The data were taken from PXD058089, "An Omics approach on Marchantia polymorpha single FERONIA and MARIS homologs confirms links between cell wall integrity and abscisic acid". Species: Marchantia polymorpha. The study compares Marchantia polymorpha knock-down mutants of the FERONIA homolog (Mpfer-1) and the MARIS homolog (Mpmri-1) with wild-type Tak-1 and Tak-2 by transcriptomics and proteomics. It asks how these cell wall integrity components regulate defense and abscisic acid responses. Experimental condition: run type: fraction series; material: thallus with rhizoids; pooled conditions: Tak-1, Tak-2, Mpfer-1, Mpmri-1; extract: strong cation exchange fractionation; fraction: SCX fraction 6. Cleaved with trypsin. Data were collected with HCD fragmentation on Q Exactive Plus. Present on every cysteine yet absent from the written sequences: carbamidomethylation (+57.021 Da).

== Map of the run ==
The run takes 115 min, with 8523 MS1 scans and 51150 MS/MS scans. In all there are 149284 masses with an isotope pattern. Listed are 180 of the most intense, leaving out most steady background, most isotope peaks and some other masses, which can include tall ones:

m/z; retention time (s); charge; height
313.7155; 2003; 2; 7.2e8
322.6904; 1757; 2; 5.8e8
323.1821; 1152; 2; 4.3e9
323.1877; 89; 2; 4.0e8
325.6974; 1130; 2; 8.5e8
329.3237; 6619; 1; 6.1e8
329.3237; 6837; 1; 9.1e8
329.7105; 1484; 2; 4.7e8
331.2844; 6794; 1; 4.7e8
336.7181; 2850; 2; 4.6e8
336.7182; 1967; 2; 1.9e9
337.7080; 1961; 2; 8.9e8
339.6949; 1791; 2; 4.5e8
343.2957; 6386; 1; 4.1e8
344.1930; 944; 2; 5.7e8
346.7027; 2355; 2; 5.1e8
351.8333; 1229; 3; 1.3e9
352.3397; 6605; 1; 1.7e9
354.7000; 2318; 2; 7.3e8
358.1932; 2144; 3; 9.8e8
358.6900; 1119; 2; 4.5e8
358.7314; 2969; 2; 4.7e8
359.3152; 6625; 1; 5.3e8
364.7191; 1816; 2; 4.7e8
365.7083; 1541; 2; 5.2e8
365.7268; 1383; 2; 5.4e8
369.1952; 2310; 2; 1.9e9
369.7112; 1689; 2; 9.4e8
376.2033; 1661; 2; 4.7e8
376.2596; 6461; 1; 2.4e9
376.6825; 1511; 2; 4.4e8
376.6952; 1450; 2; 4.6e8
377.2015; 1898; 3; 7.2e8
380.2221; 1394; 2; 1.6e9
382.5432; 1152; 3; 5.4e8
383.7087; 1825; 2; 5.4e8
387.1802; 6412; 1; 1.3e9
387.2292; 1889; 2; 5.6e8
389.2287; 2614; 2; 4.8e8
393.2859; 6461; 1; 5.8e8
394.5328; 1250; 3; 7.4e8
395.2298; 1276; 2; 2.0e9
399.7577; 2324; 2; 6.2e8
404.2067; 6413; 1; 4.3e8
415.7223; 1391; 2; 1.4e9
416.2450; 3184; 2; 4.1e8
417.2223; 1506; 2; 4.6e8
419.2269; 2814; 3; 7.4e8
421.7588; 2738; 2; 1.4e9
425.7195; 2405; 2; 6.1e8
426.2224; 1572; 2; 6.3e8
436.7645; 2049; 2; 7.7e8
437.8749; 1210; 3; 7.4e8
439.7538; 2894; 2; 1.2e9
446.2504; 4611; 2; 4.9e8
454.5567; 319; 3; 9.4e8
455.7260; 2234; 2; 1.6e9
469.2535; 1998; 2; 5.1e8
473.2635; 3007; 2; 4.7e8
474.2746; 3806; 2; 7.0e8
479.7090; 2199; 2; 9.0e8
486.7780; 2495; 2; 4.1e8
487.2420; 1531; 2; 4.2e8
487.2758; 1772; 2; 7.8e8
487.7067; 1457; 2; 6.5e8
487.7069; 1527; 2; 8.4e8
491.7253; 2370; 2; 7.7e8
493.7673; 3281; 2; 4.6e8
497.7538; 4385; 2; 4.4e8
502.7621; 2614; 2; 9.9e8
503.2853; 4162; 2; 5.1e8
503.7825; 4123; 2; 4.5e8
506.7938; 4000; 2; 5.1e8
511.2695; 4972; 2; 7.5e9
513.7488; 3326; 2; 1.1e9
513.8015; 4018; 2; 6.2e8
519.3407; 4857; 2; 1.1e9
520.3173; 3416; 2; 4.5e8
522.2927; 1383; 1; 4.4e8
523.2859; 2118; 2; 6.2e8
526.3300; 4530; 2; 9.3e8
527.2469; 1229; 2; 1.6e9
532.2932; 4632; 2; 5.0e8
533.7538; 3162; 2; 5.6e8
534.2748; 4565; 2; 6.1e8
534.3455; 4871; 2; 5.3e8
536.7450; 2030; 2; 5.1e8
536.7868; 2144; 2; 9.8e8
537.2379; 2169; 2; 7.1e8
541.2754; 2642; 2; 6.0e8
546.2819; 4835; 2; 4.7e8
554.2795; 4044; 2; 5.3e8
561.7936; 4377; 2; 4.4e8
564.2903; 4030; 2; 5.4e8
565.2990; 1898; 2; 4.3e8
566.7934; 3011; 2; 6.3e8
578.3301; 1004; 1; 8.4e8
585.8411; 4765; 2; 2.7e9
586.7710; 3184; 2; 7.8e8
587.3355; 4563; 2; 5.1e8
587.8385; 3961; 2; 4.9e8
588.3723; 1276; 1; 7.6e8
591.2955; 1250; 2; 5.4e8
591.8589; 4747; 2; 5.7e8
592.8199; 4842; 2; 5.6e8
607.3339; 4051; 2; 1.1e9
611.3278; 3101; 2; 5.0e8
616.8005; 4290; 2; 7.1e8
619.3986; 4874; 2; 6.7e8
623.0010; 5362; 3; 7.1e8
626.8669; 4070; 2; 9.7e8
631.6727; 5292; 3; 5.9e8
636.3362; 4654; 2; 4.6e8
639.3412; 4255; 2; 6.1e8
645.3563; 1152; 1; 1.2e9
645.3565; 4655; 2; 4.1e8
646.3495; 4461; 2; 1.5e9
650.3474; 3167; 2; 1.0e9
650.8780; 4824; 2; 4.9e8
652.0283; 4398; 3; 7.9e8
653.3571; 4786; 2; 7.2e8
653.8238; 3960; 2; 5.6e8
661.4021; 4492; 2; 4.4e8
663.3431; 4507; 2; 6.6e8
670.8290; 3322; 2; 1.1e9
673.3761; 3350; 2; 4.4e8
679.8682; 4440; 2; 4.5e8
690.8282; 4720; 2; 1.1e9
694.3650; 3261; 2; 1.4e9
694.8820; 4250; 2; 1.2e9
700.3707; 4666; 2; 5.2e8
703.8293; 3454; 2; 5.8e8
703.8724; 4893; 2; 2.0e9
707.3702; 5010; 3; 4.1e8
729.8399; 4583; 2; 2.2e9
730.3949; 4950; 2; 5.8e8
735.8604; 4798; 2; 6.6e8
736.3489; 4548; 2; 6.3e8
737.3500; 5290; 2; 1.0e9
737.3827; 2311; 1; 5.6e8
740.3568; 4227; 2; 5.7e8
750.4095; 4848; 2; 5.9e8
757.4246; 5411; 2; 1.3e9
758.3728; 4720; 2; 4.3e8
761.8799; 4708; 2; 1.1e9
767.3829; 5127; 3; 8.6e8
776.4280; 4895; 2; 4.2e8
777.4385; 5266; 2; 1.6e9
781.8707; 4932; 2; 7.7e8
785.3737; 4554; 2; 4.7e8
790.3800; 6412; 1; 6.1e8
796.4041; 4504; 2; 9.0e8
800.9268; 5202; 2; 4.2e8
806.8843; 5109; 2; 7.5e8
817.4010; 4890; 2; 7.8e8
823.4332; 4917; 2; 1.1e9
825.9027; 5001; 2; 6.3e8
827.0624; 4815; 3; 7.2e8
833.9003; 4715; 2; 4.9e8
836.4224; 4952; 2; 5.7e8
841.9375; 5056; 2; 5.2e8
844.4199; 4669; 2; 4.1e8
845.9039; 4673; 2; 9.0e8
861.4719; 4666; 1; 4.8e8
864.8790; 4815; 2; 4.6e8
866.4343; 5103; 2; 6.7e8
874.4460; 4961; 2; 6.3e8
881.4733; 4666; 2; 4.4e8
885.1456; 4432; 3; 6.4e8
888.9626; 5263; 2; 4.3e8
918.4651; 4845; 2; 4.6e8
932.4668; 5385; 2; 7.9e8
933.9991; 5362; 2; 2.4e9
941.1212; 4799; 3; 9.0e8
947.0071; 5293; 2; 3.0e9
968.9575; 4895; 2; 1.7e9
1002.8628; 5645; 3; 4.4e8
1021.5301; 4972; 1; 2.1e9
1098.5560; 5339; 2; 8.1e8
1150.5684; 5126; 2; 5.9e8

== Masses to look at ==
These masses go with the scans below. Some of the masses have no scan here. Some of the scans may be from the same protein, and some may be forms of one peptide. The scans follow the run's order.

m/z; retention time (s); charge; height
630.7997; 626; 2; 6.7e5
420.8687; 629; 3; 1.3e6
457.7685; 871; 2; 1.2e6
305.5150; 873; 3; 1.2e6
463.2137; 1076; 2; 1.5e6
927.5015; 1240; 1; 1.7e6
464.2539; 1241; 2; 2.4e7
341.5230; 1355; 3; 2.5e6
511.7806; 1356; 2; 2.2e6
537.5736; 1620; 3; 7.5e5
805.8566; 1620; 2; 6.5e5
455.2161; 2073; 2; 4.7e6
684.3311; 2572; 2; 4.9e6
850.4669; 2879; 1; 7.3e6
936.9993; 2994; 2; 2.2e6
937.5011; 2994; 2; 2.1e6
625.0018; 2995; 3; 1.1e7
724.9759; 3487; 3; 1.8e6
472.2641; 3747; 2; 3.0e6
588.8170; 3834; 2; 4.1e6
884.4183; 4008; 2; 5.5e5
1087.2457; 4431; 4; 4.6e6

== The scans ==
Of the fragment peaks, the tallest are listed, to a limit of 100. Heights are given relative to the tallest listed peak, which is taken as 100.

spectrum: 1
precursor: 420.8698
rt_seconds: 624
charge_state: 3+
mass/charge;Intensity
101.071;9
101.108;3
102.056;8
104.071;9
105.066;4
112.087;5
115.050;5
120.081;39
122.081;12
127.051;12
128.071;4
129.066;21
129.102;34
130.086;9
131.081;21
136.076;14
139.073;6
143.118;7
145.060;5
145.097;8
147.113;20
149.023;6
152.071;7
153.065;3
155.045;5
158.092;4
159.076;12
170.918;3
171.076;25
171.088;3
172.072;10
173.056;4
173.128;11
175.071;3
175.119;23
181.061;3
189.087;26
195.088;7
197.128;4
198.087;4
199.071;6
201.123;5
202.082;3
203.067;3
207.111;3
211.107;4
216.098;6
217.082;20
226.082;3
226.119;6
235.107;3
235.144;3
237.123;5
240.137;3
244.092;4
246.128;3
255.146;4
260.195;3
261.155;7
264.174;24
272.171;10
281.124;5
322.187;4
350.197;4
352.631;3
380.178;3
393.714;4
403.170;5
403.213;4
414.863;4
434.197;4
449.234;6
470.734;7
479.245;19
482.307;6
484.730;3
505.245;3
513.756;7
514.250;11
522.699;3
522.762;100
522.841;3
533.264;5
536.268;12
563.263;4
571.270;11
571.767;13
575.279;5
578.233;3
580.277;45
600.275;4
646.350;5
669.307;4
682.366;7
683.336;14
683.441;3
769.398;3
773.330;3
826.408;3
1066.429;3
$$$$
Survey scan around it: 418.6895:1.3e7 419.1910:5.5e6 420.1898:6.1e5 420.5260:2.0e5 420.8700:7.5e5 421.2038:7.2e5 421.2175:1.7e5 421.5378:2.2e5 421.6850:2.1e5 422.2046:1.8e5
Interpretation: TDSNGSGDRVPR
Chance of being right: 99%
Annotation:
175.12 y1
272.17 y2
264.17 y4++
350.20 y6++
393.71 y7++
479.25 y9++
522.76 y10++
580.28 y11++
217.08 b2
158.09 y1-NH3
255.15 y2-NH3
682.37 y6-NH3
769.40 y7-NH3
826.41 y8-NH3
470.73 y9-NH3++
513.76 y10-H2O++
514.25 y10-NH3++
571.27 y11-H2O++
571.77 y11-NH3++
199.07 b2-H2O
189.09 a2
414.86 precursor-H2O+++
202.08 internal GSG
112.09 immonium R-NH3

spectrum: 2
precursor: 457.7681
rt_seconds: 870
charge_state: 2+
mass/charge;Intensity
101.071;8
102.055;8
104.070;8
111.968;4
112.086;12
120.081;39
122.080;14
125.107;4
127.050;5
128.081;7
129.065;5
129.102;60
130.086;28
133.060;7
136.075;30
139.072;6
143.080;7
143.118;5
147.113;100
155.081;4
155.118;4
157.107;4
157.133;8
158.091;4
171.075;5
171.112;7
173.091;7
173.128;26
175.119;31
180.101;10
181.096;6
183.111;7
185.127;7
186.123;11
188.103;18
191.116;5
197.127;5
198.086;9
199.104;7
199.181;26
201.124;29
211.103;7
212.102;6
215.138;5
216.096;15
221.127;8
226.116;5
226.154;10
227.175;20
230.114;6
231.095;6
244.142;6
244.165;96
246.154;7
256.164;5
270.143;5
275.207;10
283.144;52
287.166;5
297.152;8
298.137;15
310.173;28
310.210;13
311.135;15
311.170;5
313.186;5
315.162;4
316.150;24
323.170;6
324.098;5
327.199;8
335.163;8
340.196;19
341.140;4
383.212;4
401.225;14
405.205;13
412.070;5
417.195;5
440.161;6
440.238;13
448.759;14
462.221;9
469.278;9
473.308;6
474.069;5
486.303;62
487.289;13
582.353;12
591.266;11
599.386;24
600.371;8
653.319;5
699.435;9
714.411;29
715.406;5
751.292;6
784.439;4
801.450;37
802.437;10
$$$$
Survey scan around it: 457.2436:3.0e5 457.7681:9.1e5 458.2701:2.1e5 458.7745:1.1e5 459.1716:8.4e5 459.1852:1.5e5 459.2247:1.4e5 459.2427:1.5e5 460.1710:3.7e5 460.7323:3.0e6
Interpretation: LSDIPNKK
Chance of being right: 99%
Annotation:
147.11 y1
275.21 y2
486.30 y4
599.39 y5
714.41 y6
801.45 y7
401.23 y7++
201.12 b2
316.15 b3
129.10 y1-H2O
130.09 y1-NH3
469.28 y4-NH3
582.35 y5-NH3
183.11 b2-H2O
298.14 b3-H2O
173.13 a2
448.76 precursor-H2O++
340.20 internal PNK

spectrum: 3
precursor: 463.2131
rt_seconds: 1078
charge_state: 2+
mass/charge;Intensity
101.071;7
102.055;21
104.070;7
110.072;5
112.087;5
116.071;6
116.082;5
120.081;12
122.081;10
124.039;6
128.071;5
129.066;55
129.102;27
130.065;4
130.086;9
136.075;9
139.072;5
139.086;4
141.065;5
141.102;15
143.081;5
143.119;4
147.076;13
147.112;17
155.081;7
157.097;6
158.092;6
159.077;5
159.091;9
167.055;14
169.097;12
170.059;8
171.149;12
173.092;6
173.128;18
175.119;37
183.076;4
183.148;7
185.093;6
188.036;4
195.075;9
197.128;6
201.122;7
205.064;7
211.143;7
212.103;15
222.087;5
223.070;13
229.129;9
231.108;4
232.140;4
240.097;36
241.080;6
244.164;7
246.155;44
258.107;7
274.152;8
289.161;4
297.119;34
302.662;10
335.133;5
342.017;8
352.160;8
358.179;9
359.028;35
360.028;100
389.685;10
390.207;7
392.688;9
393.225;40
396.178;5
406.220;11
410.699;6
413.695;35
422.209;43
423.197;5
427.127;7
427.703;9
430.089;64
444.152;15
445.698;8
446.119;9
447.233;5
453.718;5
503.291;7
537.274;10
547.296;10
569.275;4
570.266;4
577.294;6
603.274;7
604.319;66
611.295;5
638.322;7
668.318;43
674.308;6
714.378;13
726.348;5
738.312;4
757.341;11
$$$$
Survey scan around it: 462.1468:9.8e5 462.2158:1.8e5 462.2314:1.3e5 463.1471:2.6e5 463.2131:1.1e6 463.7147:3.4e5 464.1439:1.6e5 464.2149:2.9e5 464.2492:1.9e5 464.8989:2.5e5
Interpretation: EQGM[Oxidation]AFAR
Chance of being right: 98%
Annotation:
175.12 y1
246.16 y2
393.23 y3
611.30 y5
668.32 y6
258.11 b2
158.09 y1-NH3
229.13 y2-NH3
447.23 y4-NH3
547.30 y5-CH4SO
604.32 y6-CH4SO
240.10 b2-H2O
241.08 b2-NH3
297.12 b3-H2O
444.15 b4-H2O
102.06 a1
101.07 immonium Q
112.09 immonium R-NH3
120.08 immonium F

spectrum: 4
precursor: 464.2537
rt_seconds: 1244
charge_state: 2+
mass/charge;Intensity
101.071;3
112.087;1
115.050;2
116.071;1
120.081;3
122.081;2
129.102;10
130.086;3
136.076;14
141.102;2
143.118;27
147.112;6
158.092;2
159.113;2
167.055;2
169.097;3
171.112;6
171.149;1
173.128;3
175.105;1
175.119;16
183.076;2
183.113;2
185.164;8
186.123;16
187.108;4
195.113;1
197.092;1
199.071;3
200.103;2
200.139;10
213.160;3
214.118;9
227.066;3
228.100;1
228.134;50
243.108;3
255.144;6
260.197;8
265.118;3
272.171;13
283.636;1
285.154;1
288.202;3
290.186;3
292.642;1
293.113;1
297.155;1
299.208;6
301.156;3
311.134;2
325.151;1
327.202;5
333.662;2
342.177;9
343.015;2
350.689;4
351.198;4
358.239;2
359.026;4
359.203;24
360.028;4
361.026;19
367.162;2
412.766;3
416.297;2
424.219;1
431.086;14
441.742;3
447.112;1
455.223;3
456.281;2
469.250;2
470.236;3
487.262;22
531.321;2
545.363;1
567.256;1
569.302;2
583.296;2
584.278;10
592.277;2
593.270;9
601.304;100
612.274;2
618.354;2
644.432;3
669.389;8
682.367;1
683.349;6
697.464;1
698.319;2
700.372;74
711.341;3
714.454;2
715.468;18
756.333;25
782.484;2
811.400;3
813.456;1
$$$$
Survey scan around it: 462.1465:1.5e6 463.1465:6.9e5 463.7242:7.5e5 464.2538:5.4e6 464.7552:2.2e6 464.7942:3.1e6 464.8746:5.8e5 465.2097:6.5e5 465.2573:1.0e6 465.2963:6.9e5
Interpretation: GGIVNQSPR
Chance of being right: 99%
Annotation:
175.12 y1
272.17 y2
359.20 y3
487.26 y4
601.30 y5
301.16 y5++
700.37 y6
350.69 y6++
813.46 y7
115.05 b2
228.13 b3
327.20 b4
569.30 b6
158.09 y1-NH3
255.14 y2-NH3
342.18 y3-NH3
469.25 y4-H2O
470.24 y4-NH3
583.30 y5-H2O
584.28 y5-NH3
292.64 y5-NH3++
682.37 y6-H2O
683.35 y6-NH3
424.22 b5-NH3
200.14 a3
299.21 a4
143.12 internal GI-CO
171.11 internal GI
185.16 internal IV-CO
186.12 internal VN-CO
213.16 internal IV
214.12 internal VN
243.11 internal NQ
101.07 immonium Q
112.09 immonium R-NH3

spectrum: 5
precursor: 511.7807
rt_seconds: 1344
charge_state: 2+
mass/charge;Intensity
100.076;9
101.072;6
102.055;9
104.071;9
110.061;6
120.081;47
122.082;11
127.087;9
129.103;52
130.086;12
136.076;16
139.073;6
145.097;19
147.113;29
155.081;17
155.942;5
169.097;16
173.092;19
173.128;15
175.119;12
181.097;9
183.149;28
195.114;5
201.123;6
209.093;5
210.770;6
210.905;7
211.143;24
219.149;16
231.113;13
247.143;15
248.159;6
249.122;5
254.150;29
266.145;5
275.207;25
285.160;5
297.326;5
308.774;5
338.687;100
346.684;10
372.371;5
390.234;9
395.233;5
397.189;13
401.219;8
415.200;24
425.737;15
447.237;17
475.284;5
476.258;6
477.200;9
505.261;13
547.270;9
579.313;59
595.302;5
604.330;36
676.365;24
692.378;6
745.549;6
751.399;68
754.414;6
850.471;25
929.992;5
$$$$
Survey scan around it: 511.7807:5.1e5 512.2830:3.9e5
Interpretation: ATVFVDDKK
Chance of being right: 99%
Annotation:
147.11 y1
275.21 y2
390.23 y3
505.26 y4
604.33 y5
751.40 y6
850.47 y7
425.74 y7++
476.26 y8++
173.09 b2
129.10 y1-H2O
130.09 y1-NH3
155.08 b2-H2O
254.15 b3-H2O
401.22 b4-H2O
145.10 a2
477.20 internal FVDD
120.08 immonium F

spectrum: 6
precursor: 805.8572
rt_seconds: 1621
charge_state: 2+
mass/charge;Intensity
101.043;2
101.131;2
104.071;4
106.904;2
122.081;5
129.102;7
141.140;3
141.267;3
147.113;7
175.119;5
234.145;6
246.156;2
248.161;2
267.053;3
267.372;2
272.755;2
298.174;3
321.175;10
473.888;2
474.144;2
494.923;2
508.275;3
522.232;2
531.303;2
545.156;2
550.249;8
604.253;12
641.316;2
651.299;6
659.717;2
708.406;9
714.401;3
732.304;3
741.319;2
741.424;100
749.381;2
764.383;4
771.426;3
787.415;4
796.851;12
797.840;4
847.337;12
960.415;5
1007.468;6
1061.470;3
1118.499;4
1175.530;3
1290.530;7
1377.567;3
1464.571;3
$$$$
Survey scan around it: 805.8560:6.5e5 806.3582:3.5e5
Interpretation: RNSMDGADITGGDSSK
Chance of being right: 99%
Annotation:
147.11 y1
234.15 y2
321.18 y3
550.25 y6
651.30 y7
764.38 y8
1007.47 y11
604.25 b5
732.30 b7
847.34 b8
960.42 b9
1061.47 b10
1118.50 b11
1175.53 b12
1290.53 b13
1377.57 b14
129.10 y1-H2O
522.23 b10-H2O++
796.85 precursor-H2O++

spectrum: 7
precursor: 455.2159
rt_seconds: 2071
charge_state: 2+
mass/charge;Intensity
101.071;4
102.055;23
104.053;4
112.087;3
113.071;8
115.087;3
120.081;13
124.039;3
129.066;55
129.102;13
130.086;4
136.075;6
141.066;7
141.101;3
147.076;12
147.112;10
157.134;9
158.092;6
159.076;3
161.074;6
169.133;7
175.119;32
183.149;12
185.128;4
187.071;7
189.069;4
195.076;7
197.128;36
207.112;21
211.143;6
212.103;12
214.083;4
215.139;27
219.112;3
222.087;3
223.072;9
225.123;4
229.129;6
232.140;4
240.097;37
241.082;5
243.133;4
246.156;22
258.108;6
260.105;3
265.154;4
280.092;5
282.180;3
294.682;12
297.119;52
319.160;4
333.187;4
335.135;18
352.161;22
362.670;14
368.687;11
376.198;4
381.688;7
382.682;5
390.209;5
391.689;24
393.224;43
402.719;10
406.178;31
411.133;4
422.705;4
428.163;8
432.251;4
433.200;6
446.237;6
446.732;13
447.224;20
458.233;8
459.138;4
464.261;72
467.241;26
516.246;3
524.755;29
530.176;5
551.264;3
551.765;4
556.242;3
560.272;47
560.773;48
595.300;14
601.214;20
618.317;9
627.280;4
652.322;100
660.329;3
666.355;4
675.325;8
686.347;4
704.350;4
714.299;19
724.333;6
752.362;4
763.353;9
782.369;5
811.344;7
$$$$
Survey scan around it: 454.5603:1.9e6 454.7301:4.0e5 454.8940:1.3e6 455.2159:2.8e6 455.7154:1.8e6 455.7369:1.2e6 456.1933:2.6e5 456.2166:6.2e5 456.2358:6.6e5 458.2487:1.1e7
Against scan 3, this peptide measures about 15.99 Da lighter. Recurring here: that scan's b2, y1, y2 and y3. Moved by the same mass: that scan's y5 to 595.30, y6 to 652.32.
Interpretation: EQGMAFAR
Chance of being right: 99%
Annotation:
175.12 y1
246.16 y2
393.22 y3
464.26 y4
595.30 y5
652.32 y6
258.11 b2
158.09 y1-NH3
229.13 y2-NH3
376.20 y3-NH3
763.35 y7-NH3
240.10 b2-H2O
241.08 b2-NH3
297.12 b3-H2O
428.16 b4-H2O
102.06 a1
260.11 internal GMA
101.07 immonium Q
104.05 immonium M
112.09 immonium R-NH3
120.08 immonium F

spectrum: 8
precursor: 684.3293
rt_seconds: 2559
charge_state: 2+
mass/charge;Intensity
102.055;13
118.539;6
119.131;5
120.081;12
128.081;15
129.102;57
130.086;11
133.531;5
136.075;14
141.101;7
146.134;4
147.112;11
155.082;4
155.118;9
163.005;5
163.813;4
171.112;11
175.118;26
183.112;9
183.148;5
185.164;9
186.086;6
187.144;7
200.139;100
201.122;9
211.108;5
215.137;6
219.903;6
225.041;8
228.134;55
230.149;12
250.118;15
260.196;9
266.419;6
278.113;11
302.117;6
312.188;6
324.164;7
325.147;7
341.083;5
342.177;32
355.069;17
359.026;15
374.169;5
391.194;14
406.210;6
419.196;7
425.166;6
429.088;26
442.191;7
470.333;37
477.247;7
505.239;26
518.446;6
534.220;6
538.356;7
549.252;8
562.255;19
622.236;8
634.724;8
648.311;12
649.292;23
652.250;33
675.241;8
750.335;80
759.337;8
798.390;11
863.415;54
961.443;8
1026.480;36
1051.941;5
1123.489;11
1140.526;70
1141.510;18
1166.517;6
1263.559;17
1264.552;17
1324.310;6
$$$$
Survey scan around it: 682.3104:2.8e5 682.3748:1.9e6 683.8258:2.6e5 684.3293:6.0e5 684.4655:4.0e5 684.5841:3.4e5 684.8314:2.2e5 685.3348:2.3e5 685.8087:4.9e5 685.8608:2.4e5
Interpretation: NINYITSGSQDR
Chance of being right: 99%
Annotation:
175.12 y1
562.26 y5
649.29 y6
325.15 y6++
750.34 y7
1026.48 y9
1140.53 y10
228.13 b2
342.18 b3
505.24 b4
863.42 b8
1123.49 y10-NH3
211.11 b2-NH3
324.16 b3-H2O
200.14 a2
477.25 a4
187.14 internal IT-CO
215.14 internal IT
250.12 internal NY-CO
278.11 internal NY
391.19 internal INY
136.08 immonium Y

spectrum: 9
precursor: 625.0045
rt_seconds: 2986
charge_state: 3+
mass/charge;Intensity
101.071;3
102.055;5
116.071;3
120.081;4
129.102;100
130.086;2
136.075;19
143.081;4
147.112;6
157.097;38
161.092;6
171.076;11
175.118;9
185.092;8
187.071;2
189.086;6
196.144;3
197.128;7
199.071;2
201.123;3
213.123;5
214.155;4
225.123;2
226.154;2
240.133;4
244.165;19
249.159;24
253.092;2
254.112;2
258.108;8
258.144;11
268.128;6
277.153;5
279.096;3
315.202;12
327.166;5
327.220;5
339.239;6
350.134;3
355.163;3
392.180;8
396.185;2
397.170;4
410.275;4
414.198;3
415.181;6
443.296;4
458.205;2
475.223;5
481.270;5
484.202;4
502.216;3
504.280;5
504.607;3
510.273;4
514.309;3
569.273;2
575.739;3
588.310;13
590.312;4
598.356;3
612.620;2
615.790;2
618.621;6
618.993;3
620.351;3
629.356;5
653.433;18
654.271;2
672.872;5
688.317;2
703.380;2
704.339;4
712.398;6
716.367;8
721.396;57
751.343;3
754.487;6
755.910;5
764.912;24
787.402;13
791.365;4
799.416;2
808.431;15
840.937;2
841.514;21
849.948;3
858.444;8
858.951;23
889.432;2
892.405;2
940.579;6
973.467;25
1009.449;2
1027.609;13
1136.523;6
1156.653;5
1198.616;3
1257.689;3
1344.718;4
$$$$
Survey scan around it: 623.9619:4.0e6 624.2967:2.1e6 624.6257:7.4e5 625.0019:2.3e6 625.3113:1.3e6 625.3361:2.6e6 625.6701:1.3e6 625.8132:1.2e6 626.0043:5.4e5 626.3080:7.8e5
Interpretation: GVTSSPSTESVSTPLKAPK
Chance of being right: 99%
Annotation:
147.11 y1
244.17 y2
315.20 y3
443.30 y4
653.43 y6
327.22 y6++
754.49 y7
841.51 y8
940.58 y9
1027.61 y10
514.31 y10++
1156.65 y11
629.36 y12++
672.87 y13++
721.40 y14++
764.91 y15++
808.43 y16++
858.95 y17++
157.10 b2
258.14 b3
130.09 y1-NH3
226.15 y2-H2O
620.35 y12-H2O++
712.40 y14-H2O++
755.91 y15-H2O++
799.42 y16-H2O++
849.95 y17-H2O++
240.13 b3-H2O
327.17 b4-H2O
414.20 b5-H2O
129.10 a2
618.99 precursor-H2O+++
161.09 internal TS-CO
171.08 internal TS-H2O
185.09 internal SP
189.09 internal TS
201.12 internal VT
339.24 internal PLK
410.28 internal PLKA
415.18 internal PSTE
502.22 internal PSTES
102.06 immonium E

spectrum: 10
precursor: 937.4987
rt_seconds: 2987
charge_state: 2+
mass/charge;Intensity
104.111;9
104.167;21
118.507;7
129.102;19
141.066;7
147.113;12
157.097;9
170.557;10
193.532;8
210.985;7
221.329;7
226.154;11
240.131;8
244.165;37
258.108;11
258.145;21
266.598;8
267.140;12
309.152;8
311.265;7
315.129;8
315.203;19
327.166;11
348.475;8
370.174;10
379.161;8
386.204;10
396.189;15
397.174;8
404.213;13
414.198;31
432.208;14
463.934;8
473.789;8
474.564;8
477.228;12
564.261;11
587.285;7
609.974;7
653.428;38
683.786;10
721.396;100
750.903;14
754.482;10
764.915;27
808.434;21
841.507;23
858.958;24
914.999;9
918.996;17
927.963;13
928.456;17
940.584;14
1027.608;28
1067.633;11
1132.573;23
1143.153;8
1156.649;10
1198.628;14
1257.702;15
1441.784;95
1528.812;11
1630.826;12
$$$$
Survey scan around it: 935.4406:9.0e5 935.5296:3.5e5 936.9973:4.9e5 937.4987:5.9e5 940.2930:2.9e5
Interpretation: GVTSSPSTESVSTPLKAPK with an M+1 precursor
Chance of being right: 99%
Annotation:
147.11 y1
244.17 y2
315.20 y3
653.43 y6
754.48 y7
841.51 y8
940.58 y9
1027.61 y10
1156.65 y11
1257.70 y12
1441.78 y14
721.40 y14++
1528.81 y15
764.92 y15++
808.43 y16++
858.96 y17++
157.10 b2
258.15 b3
432.21 b5
226.15 y2-H2O
240.13 b3-H2O
327.17 b4-H2O
414.20 b5-H2O
129.10 a2
404.21 a5

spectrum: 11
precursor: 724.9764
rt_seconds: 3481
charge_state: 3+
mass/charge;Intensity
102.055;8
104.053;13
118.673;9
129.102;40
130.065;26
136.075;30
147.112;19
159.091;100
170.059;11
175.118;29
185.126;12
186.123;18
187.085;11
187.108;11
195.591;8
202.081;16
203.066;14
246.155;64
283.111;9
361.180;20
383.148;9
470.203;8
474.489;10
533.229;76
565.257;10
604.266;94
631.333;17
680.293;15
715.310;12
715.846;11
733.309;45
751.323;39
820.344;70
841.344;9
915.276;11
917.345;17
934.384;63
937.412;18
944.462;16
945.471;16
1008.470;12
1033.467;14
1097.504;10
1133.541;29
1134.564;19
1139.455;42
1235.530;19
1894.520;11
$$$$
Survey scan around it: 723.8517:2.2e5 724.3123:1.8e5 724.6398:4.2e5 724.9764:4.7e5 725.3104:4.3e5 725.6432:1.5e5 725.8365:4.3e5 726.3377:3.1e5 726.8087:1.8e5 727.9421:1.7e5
Interpretation: GKEYSDAWSDVNSEAGDDAR with an M+1 precursor
Chance of being right: 99%
Annotation:
175.12 y1
246.16 y2
361.18 y3
533.23 y5
604.27 y6
733.31 y7
820.34 y8
934.38 y9
1033.47 y10
1235.53 y12
186.12 b2
565.26 b5
680.29 b6
751.32 b7
937.41 b8
1139.46 b10
715.31 y7-H2O
917.35 y9-NH3
202.08 internal NS
203.07 internal SD
102.06 immonium E
136.08 immonium Y
159.09 immonium W

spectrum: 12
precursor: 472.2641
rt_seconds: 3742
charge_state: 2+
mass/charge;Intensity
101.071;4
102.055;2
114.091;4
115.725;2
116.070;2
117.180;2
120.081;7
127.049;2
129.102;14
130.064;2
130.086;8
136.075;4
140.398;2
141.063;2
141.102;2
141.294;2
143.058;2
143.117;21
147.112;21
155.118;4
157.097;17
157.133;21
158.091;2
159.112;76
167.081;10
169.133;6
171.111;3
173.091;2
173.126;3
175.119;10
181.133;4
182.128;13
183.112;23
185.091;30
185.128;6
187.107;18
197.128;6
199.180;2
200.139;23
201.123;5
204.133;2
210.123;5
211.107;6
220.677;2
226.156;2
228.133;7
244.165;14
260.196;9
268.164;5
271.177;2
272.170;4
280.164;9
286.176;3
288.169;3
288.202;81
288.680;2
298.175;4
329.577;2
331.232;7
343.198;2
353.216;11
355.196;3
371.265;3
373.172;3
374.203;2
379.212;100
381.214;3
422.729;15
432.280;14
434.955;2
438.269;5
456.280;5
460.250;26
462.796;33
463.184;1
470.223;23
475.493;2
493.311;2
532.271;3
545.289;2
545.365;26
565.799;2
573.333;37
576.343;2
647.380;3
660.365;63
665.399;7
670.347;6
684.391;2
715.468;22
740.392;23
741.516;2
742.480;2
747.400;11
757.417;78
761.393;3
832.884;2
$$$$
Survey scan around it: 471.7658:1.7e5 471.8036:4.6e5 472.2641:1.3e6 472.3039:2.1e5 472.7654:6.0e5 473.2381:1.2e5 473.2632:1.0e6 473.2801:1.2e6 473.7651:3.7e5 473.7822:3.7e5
Interpretation: SVPSLGDLR
Chance of being right: 99%
Annotation:
175.12 y1
288.20 y2
460.25 y4
573.33 y5
660.37 y6
757.42 y7
379.21 y7++
187.11 b2
158.09 y1-NH3
271.18 y2-NH3
740.39 y7-NH3
159.11 a2
143.12 internal LG-CO
157.10 internal PS-CO
167.08 internal PS-H2O
169.13 internal VP-CO
171.11 internal LG
173.13 internal SL-CO
183.11 internal SL-H2O
185.09 internal PS
197.13 internal VP
201.12 internal SL
280.16 internal PSL-H2O
298.18 internal PSL
355.20 internal PSLG
373.17 internal SLGD
470.22 internal PSLGD
Apparently also in the isolation window: QVGIITAIK (2+), giving y1 147.11, b2 228.13, y2 260.20, y3 331.23, y4 432.28, y5 545.37, y7 715.47

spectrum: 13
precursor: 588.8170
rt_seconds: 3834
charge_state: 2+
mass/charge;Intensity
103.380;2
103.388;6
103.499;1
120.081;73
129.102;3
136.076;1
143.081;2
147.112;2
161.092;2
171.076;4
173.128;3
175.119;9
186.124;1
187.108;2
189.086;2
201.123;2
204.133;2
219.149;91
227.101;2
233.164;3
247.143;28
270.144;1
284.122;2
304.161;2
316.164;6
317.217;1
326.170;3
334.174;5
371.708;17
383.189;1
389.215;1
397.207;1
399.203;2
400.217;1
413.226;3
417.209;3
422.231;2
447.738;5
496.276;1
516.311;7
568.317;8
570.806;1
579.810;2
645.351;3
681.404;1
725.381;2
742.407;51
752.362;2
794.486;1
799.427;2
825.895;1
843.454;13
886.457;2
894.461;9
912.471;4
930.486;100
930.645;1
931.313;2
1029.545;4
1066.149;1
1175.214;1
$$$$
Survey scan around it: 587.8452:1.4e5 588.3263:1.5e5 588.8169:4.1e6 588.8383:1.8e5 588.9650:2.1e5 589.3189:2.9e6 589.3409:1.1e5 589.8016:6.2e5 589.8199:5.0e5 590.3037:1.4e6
Interpretation: FVSTPEVLER
Chance of being right: 99%
Annotation:
175.12 y1
304.16 y2
516.31 y4
645.35 y5
742.41 y6
371.71 y6++
843.45 y7
422.23 y7++
930.49 y8
1029.55 y9
247.14 b2
334.17 b3
400.22 y3-NH3
725.38 y6-NH3
413.23 y7-H2O++
912.47 y8-H2O
316.16 b3-H2O
417.21 b4-H2O
219.15 a2
579.81 precursor-H2O++
161.09 internal ST-CO
171.08 internal ST-H2O
187.11 internal VS
189.09 internal ST
227.10 internal PE
326.17 internal PEV
120.08 immonium F

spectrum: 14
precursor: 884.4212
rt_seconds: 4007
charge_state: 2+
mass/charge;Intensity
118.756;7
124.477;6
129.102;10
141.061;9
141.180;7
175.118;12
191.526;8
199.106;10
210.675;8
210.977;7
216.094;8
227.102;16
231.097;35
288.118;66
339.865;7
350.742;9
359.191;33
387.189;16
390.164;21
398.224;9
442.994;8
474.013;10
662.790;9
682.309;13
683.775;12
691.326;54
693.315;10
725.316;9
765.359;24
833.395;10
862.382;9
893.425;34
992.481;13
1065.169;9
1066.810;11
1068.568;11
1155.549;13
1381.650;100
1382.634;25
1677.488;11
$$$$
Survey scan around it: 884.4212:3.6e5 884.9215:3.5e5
Interpretation: TEGVPEYVQGSANFNR
Chance of being right: 99%
Annotation:
175.12 y1
765.36 y7
893.43 y8
992.48 y9
1155.55 y10
1381.65 y12
691.33 y12++
231.10 b2
288.12 b3
387.19 b4
359.19 a4
199.11 internal PE-CO
227.10 internal PE
390.16 internal PEY

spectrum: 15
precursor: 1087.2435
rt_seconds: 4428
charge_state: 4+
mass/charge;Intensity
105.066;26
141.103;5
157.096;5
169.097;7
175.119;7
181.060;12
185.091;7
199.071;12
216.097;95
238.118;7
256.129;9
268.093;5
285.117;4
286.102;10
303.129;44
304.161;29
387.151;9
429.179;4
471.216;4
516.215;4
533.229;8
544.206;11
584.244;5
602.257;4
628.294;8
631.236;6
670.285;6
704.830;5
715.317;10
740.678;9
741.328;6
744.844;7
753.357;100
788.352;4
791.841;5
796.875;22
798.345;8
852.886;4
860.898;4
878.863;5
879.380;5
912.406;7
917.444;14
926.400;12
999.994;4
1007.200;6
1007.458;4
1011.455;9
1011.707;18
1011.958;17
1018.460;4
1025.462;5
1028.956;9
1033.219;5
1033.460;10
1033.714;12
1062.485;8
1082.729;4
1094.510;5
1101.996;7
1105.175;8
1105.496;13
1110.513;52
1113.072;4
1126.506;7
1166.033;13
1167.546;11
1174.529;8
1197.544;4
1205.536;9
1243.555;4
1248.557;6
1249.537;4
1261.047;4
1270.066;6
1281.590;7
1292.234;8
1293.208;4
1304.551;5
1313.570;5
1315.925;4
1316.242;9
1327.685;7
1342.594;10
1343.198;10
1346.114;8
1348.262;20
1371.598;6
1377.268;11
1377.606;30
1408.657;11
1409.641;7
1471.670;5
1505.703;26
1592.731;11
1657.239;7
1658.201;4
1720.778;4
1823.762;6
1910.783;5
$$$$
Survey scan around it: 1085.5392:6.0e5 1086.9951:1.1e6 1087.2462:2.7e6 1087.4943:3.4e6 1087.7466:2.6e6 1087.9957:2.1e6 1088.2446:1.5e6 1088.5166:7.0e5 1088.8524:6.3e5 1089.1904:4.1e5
Interpretation: SQSPAMEDSVGAEDHLETIQPSSDLQSPPNATVQQHNDER with an M+1 precursor
Chance of being right: 99%
Annotation:
175.12 y1
304.16 y2
533.23 y4
670.29 y5
798.35 y6
926.40 y7
1025.46 y8
1126.51 y9
1197.54 y10
1408.66 y12
704.83 y12++
1505.70 y13
753.36 y13++
1592.73 y14
796.88 y14++
1720.78 y15
860.90 y15++
917.44 y16++
1018.46 y18++
1110.51 y20++
740.68 y20+++
1174.53 y21++
1281.59 y23++
1346.11 y24++
1062.49 y28+++
1657.24 y30++
1105.18 y30+++
1205.54 y33+++
1248.56 y34+++
1292.23 y35+++
1315.93 y36+++
1348.26 y37+++
1011.46 y37++++
1377.27 y38+++
1033.22 y38++++
216.10 b2
303.13 b3
471.22 b5
602.26 b6
516.22 y4-NH3
1007.46 y8-H2O
744.84 y13-NH3++
788.35 y14-NH3++
1102.00 y20-NH3++
1166.03 y21-NH3++
199.07 b2-NH3
285.12 b3-H2O
286.10 b3-NH3
584.24 b6-H2O
1304.55 b25-NH3++
1082.73 precursor-NH3++++
141.10 internal PA-CO
157.10 internal VG
169.10 internal PA
185.09 internal SP
238.12 internal SPA-H2O
256.13 internal SPA
387.15 internal PSSD
429.18 internal PAME
544.21 internal PAMED
628.29 internal PSSDLQ
631.24 internal PAMEDS
1011.71 y37++++ isotope
1011.96 y37++++ 2nd isotope
1033.46 y38++++ isotope
1033.71 y38++++ 2nd isotope
1377.61 y38+++ isotope

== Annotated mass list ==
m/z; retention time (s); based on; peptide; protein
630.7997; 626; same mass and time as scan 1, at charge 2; TDSNGSGDRVPR; COP1-interacting protein 7 (A0A2R6W183)
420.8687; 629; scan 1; TDSNGSGDRVPR; COP1-interacting protein 7 (A0A2R6W183)
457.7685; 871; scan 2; LSDIPNKK; COP1-interacting protein 7 (A0A2R6W183)
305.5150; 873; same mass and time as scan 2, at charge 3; LSDIPNKK; COP1-interacting protein 7 (A0A2R6W183)
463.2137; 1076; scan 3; EQGM[Oxidation]AFAR; COP1-interacting protein 7 (A0A2R6W183)
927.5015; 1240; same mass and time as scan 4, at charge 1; GGIVNQSPR; COP1-interacting protein 7 (A0A2R6W183)
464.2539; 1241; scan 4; GGIVNQSPR; COP1-interacting protein 7 (A0A2R6W183)
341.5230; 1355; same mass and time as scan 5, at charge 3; ATVFVDDKK; COP1-interacting protein 7 (A0A2R6W183)
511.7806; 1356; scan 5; ATVFVDDKK; COP1-interacting protein 7 (A0A2R6W183)
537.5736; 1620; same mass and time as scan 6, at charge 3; RNSMDGADITGGDSSK; COP1-interacting protein 7 (A0A2R6W183)
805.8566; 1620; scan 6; RNSMDGADITGGDSSK; COP1-interacting protein 7 (A0A2R6W183)
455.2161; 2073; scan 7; EQGMAFAR; COP1-interacting protein 7 (A0A2R6W183)
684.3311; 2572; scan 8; NINYITSGSQDR; COP1-interacting protein 7 (A0A2R6W183)
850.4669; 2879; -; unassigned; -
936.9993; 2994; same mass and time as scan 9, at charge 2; GVTSSPSTESVSTPLKAPK; COP1-interacting protein 7 (A0A2R6W183)
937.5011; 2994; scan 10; GVTSSPSTESVSTPLKAPK with an M+1 precursor; COP1-interacting protein 7 (A0A2R6W183)
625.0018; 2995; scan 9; GVTSSPSTESVSTPLKAPK; COP1-interacting protein 7 (A0A2R6W183)
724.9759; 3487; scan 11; GKEYSDAWSDVNSEAGDDAR with an M+1 precursor; COP1-interacting protein 7 (A0A2R6W183)
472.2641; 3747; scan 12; SVPSLGDLR; COP1-interacting protein 7 (A0A2R6W183)
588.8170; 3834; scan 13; FVSTPEVLER; COP1-interacting protein 7 (A0A2R6W183)
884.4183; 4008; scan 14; TEGVPEYVQGSANFNR; COP1-interacting protein 7 (A0A2R6W183)
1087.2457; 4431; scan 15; SQSPAMEDSVGAEDHLETIQPSSDLQSPPNATVQQHNDER with an M+1 precursor; COP1-interacting protein 7 (A0A2R6W183)

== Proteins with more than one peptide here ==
- Scans 1, 2, 3, 4, 5, 6, 7, 8, 9, 10, 11, 12, 13, 14 and 15: 13 peptides of COP1-interacting protein 7 (MARPO_0190s0014, A0A2R6W183). These scans cover residues 107-116, 175-190, 207-214, 276-311, 429-437, 614-653, 719-730, 1321-1329, 1385-1393, 1411-1429, 1824-1831 and 1868-1879 of its 1897 residues.